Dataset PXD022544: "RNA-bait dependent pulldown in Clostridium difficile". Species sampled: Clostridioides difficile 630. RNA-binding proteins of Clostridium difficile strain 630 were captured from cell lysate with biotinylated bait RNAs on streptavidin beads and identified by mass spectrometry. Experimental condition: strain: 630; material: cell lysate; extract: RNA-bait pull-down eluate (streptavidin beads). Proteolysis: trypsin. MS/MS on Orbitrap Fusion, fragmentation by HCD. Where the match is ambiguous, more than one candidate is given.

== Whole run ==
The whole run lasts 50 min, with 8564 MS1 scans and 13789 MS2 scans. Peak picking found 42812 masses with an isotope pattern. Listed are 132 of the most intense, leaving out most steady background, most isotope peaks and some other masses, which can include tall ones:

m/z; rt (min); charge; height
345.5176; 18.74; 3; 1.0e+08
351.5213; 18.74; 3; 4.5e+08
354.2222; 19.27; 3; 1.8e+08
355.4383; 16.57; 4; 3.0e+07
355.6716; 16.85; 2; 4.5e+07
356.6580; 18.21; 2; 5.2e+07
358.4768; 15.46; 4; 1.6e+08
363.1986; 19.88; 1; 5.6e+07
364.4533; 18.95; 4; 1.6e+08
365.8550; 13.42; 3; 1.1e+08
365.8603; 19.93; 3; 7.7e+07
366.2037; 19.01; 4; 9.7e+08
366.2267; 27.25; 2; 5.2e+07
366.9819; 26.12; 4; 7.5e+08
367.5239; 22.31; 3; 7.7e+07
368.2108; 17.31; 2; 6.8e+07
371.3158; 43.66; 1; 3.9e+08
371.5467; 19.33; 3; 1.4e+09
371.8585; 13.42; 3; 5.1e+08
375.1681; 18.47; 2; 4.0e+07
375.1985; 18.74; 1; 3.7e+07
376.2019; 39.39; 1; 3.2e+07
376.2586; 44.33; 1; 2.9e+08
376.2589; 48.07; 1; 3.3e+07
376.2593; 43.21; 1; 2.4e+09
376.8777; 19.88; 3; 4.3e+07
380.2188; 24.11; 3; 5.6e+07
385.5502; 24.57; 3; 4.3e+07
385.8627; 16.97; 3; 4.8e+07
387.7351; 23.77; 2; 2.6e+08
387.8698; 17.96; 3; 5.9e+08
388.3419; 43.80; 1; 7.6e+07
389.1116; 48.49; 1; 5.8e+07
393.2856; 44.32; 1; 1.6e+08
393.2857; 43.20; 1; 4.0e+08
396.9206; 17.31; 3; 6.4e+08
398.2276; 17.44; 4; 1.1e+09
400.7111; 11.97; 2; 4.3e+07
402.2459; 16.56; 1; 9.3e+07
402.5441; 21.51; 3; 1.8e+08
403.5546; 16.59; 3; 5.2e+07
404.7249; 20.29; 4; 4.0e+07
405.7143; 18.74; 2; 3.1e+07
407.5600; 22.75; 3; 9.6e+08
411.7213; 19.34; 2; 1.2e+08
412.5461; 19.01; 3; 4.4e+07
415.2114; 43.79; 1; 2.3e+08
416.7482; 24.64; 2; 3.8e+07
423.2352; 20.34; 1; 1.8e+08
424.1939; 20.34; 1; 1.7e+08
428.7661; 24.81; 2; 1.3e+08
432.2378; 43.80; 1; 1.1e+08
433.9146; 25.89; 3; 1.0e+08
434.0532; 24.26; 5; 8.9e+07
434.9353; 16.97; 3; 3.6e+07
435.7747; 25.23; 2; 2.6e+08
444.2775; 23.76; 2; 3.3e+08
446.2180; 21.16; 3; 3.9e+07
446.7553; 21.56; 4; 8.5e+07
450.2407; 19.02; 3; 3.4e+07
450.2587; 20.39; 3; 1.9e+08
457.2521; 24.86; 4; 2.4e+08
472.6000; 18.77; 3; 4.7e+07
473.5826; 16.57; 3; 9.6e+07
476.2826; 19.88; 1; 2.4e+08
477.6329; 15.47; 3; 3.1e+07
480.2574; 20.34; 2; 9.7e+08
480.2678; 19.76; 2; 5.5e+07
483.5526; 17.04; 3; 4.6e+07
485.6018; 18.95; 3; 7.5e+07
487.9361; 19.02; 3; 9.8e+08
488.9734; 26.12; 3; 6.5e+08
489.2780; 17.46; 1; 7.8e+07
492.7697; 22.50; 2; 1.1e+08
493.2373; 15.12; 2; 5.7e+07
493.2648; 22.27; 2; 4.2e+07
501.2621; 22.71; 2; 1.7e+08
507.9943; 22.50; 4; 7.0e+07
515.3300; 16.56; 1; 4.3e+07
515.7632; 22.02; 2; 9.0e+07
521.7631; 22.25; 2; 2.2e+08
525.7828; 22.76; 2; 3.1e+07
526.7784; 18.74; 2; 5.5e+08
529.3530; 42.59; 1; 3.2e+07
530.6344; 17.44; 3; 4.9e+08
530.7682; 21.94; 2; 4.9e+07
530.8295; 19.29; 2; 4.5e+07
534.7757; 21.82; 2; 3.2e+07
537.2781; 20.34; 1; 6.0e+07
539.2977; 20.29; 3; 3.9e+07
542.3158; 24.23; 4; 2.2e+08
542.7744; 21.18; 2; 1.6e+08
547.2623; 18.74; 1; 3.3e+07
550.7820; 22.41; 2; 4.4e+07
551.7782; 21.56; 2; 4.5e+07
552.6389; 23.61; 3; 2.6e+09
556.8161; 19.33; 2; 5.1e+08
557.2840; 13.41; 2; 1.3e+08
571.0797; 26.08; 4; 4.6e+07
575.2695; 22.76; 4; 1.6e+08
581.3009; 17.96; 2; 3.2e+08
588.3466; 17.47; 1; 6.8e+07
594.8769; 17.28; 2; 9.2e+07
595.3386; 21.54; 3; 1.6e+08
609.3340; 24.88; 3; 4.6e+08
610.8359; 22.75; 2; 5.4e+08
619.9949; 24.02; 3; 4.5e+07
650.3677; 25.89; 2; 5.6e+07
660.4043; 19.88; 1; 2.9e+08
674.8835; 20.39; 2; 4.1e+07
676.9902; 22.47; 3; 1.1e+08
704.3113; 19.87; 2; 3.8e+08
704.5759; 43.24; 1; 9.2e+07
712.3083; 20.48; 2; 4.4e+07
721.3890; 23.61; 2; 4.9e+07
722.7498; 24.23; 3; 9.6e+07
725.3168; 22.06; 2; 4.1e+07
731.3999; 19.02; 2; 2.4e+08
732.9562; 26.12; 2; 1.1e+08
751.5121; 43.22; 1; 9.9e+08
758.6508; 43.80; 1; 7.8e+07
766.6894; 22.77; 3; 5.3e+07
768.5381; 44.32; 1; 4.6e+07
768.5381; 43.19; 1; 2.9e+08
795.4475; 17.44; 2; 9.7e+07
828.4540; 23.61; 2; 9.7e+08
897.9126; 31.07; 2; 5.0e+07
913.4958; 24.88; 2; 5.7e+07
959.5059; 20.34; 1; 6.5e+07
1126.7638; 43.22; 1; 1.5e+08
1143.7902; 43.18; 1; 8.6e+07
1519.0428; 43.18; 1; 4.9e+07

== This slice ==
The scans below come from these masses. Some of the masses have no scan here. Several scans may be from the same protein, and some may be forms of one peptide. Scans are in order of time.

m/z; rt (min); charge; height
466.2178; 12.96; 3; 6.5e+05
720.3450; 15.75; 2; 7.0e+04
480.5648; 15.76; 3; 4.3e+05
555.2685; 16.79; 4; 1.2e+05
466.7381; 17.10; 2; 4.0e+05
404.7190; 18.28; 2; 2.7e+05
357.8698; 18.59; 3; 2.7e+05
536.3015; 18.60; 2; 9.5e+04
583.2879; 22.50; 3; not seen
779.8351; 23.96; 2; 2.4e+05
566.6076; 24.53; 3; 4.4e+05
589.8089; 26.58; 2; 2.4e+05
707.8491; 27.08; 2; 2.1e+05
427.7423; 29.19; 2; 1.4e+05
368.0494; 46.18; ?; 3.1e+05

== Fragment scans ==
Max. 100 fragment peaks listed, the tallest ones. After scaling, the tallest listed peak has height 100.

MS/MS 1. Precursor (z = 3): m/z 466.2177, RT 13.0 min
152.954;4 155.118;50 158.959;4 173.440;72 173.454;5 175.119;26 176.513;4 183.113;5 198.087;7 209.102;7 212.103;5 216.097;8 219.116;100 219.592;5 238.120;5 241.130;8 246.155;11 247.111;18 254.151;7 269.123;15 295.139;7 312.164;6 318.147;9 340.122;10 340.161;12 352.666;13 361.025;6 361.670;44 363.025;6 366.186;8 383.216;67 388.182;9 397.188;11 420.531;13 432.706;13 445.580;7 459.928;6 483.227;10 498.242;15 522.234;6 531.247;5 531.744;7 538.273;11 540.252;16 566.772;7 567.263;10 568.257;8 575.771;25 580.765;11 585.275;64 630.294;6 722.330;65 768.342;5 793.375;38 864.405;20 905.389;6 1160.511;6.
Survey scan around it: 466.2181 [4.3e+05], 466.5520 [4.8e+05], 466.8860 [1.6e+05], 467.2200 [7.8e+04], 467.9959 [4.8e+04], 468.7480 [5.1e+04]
Fragment ions: y1 = 175.119 | b2-CH4SO = 183.113 | int. GGT-H2O = 198.087 | int. AH = 209.102 | int. GGT = 216.097 | a2 = 219.116 | y2 = 246.155 | b2 = 247.111 | b3-CH4SO = 254.151 | b3 = 318.147 | y6-H2O++ = 352.666 | y6++ = 361.670 | y3-NH3 = 366.186 | y3 = 383.216 | y7-H2O++ = 388.182 | y7++ = 397.188 | y8++ = 432.706 | y9++ = 483.227 | y4 = 498.242 | y11-H2O++ = 531.247 | y11-NH3++ = 531.744 | y11++ = 540.252 | y12-H2O++ = 566.772 | y5-H2O = 567.263 | y12++ = 575.771 | y5 = 585.275 | y6 = 722.330 | y7 = 793.375 | y8 = 864.405
Peptide call: M[+15.9949]VAGGTAAHSDHAR - 0.99

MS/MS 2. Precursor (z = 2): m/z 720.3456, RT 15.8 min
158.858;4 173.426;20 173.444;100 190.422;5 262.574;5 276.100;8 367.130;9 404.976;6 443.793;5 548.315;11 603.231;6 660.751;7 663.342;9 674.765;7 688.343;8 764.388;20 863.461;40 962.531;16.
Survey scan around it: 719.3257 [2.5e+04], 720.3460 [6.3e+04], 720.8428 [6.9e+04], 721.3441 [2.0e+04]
Fragment ions: y5 = 548.315 | y6 = 663.342 | precursor-CH4SO++ = 688.343 | y7 = 764.388 | y8 = 863.461 | y9 = 962.531
Peptide call: SDM[+15.9949]QVVTDKGSTR - 0.90

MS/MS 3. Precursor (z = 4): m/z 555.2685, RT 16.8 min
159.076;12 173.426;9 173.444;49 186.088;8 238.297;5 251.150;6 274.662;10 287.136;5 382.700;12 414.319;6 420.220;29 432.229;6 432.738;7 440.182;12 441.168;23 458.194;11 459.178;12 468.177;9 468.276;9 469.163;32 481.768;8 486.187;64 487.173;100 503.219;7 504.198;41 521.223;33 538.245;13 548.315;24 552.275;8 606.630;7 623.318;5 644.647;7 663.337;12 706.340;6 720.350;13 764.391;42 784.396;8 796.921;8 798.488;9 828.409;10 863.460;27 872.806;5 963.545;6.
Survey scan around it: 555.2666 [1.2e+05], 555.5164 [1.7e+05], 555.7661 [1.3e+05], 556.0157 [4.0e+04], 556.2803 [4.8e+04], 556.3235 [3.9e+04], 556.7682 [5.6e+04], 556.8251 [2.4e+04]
Against scan 2, the neutral mass is about 778.37 Da heavier. Recurring here: that scan's y5, y6, y7 and y8.
Fragment ions: b2 = 159.076 | y5++ = 274.662 | b3 = 287.136 | y7++ = 382.700 | y4 = 420.220 | y8++ = 432.229 | y9++ = 481.768 | y5 = 548.315 | y15+++ = 552.275 | y16+++ = 606.630 | y17+++ = 644.647 | y6 = 663.337 | y19+++ = 706.340 | y13++ = 720.350 | y7 = 764.391 | y14++ = 784.396 | y8 = 863.460
Peptide call: TGQNYSKSDM[+15.9949]QVVTDKGSTR - 0.99

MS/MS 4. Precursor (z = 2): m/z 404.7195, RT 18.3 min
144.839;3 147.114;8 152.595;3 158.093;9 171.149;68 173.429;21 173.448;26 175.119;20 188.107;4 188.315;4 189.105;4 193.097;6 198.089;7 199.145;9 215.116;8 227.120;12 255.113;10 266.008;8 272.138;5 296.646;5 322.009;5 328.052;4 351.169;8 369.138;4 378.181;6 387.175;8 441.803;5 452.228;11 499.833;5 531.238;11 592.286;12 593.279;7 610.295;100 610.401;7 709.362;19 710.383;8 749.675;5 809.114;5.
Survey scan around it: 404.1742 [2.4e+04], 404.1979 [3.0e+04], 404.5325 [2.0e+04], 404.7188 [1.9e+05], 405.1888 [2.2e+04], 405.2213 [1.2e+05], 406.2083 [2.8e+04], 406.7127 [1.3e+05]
Fragment ions: y1-NH3 = 158.093 | a2 = 171.149 | y1 = 175.119 | b2 = 199.145 | y2-NH3 = 215.116 | y6-H2O++ = 296.646 | y3-NH3 = 378.181 | y4 = 452.228 | y6-H2O = 592.286 | y6 = 610.295 | y7 = 709.362
Peptide call: VVGTGYGR - 0.95

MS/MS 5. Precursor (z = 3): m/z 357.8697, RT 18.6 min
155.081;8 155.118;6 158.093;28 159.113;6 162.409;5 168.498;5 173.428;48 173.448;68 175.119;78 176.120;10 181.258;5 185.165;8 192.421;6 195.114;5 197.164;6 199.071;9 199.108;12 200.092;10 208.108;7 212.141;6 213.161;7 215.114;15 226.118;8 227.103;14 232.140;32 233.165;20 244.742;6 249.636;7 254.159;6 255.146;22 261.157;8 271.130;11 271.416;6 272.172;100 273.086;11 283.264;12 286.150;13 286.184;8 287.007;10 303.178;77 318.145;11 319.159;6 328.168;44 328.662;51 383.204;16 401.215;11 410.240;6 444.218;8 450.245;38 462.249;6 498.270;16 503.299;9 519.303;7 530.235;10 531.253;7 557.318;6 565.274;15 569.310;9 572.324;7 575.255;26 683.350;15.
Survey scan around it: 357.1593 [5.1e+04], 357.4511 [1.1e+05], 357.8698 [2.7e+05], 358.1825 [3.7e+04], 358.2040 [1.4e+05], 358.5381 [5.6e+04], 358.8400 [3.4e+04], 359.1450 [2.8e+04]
Fragment ions: y1-NH3 = 158.093 | y1 = 175.119 | a2 = 233.165 | y4++ = 249.636 | y2-NH3 = 255.146 | b2 = 261.157 | y2 = 272.172 | y3-H2O = 383.204 | y3 = 401.215 | y4 = 498.270 | b4 = 503.299 | b5-NH3 = 557.318 | y5 = 569.310 | y6 = 683.350
Peptide call: FIKNAPEPR - 0.99

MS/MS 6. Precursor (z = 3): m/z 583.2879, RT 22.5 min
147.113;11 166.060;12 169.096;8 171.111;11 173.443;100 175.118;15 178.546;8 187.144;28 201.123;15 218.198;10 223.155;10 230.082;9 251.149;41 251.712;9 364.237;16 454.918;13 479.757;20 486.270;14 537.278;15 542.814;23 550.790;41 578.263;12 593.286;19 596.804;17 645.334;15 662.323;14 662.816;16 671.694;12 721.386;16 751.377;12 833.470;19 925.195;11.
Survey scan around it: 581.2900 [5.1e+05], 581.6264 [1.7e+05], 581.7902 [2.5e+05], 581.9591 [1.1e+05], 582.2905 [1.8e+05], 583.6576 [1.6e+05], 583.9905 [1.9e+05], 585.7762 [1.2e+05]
Fragment ions: no assignments
Peptide call: no confident match

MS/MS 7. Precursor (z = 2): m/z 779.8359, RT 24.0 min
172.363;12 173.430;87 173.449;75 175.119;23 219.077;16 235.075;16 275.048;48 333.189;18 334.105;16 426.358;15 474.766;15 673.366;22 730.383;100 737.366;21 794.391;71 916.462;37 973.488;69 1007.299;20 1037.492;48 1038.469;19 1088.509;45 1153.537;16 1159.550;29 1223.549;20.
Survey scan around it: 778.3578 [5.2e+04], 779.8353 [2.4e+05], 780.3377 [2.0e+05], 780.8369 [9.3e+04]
Fragment ions: y1 = 175.119 | y3 = 333.189 | int. M[+15.9949]AD = 334.105 | y7-CH4SO = 673.366 | y8-CH4SO = 730.383 | y7 = 737.366 | y8 = 794.391 | y9-CH4SO = 916.462 | y10-CH4SO = 973.488 | y10 = 1037.492 | y12-CH4SO = 1159.550 | y12 = 1223.549
Peptide call: TSM[+15.9949]ADGWGGSM[+15.9949]IGTR - 0.90

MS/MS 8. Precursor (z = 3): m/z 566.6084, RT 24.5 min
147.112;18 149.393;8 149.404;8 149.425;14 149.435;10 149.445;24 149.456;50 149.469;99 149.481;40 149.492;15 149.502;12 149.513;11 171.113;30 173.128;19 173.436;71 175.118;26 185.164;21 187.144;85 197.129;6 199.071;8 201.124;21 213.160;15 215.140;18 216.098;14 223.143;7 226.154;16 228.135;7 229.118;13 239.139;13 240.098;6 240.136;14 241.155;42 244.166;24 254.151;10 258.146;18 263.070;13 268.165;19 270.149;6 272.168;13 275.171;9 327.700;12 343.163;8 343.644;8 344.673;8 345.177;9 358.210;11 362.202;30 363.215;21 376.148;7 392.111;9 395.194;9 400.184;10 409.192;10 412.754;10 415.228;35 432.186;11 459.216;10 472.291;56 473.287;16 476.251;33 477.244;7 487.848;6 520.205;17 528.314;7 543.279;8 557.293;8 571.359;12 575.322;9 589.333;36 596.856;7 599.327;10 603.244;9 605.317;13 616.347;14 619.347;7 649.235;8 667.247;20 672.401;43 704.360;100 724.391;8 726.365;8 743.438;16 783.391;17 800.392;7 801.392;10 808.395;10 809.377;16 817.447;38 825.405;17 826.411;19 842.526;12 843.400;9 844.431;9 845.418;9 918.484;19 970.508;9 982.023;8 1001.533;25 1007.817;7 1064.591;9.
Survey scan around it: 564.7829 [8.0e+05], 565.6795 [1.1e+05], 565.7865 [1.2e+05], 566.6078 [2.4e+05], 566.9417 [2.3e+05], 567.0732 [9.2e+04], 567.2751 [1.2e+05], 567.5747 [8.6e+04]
Fragment ions: y1 = 147.112 | b2-CH4SO = 199.071 | y2-NH3 = 258.146 | b2 = 263.070 | y2 = 275.171 | int. DLN = 343.163 | y3-NH3 = 345.177 | y3 = 362.202 | b3 = 392.111 | b7-H2O++ = 432.186 | y4-NH3 = 459.216 | y4 = 476.251 | b4 = 520.205 | y5 = 589.333 | b5-CH4SO = 603.244 | b5-H2O = 649.235 | b5 = 667.247 | y6 = 704.360 | y7 = 817.447 | y8 = 918.484
Peptide call: M[+15.9949]DEKM[+15.9949]LTIDLNSQK - 0.99

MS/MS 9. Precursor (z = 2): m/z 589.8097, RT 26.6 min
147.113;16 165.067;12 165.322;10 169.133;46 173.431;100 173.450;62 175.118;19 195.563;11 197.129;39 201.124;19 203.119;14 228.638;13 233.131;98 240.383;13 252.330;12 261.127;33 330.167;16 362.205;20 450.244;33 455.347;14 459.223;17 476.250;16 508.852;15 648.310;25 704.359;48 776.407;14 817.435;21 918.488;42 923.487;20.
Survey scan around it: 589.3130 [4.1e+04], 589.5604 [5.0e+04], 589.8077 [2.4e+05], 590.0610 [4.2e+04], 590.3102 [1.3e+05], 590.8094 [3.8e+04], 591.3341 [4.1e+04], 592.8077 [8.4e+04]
Relative to scan 8, this peptide measures about 519.20 Da lighter. Recurring here: scan 8's y1, y3, y4, y6, y7 and y8.
Fragment ions: y1 = 147.113 | b2-CH4SO = 197.129 | a2 = 233.131 | b2 = 261.127 | int. TID = 330.167 | y3 = 362.205 | y4-NH3 = 459.223 | y4 = 476.250 | y6 = 704.359 | y7 = 817.435 | y8 = 918.488
Peptide call: M[+15.9949]LTIDLNSQK - 0.99

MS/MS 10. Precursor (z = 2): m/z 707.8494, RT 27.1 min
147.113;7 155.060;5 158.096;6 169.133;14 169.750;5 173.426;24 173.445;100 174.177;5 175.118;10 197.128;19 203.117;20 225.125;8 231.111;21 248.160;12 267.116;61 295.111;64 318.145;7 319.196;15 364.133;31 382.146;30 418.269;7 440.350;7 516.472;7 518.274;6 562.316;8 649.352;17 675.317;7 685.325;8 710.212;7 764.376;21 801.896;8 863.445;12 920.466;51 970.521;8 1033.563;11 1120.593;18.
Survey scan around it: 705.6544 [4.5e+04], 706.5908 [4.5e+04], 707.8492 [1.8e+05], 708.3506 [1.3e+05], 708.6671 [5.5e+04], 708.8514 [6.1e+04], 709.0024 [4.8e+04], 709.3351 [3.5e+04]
Fragment ions: y1 = 147.113 | b2-CH4SO = 231.111 | y2 = 248.160 | a2 = 267.116 | b2 = 295.111 | b3-CH4SO = 318.145 | y3 = 319.196 | b3-H2O = 364.133 | b3 = 382.146 | y4 = 418.269 | y6 = 562.316 | y7 = 649.352 | y8 = 764.376 | y9 = 863.445 | y10 = 920.466 | y11 = 1033.563 | y12 = 1120.593
Peptide call: M[+15.9949]FSIGVDSGSVATK - 0.99

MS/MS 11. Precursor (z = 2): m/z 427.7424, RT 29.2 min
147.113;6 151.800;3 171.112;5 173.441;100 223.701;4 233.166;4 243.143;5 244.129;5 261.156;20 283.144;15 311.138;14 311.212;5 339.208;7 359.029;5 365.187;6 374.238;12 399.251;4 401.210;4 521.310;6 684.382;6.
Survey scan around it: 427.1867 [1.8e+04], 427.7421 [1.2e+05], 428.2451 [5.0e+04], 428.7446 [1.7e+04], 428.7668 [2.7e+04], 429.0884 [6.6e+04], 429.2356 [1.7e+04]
Fragment ions: y1 = 147.113 | b2 = 171.112 | y2-NH3 = 244.129 | y2 = 261.156 | y3 = 374.238 | y4 = 521.310 | y5 = 684.382
Peptide call: GIYFLNK - 0.95

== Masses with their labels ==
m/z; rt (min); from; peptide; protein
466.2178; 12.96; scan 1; M[+15.9949]VAGGTAAHSDHAR; cooS1
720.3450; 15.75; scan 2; SDM[+15.9949]QVVTDKGSTR; Nitroreductase-family protein (Q18AY4)
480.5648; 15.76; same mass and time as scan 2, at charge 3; SDM[+15.9949]QVVTDKGSTR; Nitroreductase-family protein (Q18AY4)
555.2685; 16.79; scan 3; TGQNYSKSDM[+15.9949]QVVTDKGSTR; Nitroreductase-family protein (Q18AY4)
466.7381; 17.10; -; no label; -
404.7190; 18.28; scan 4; VVGTGYGR; CoA enzyme activase (Q186V6)
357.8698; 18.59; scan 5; FIKNAPEPR; cooS1
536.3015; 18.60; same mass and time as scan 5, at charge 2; FIKNAPEPR; cooS1
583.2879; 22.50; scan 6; no label; -
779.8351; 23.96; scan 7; TSM[+15.9949]ADGWGGSM[+15.9949]IGTR; cooS1
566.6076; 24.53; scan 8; M[+15.9949]DEKM[+15.9949]LTIDLNSQK; cooS1
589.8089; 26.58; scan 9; M[+15.9949]LTIDLNSQK; cooS1
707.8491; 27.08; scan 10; M[+15.9949]FSIGVDSGSVATK; CoA enzyme activase (Q186V6)
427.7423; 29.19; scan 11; GIYFLNK; CoA enzyme activase (Q186V6)
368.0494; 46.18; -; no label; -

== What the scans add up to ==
- Scans 1, 5, 7, 8 and 9: 5 peptides of Carbon monoxide dehydrogenase (cooS1, Q189R4). These scans cover residues 1-14, 81-94, 157-165 and 208-222 of its 639 residues.
- Scans 2 and 3: 2 peptides of Nitroreductase-family protein (CD630_11250, Q18AY4). These scans cover residues 154-173 of its 289 residues.
- Scans 4, 10 and 11: 3 peptides of CoA enzyme activase (CD630_17500, Q186V6). These scans cover residues 1-14, 58-65 and 84-90 of its 251 residues.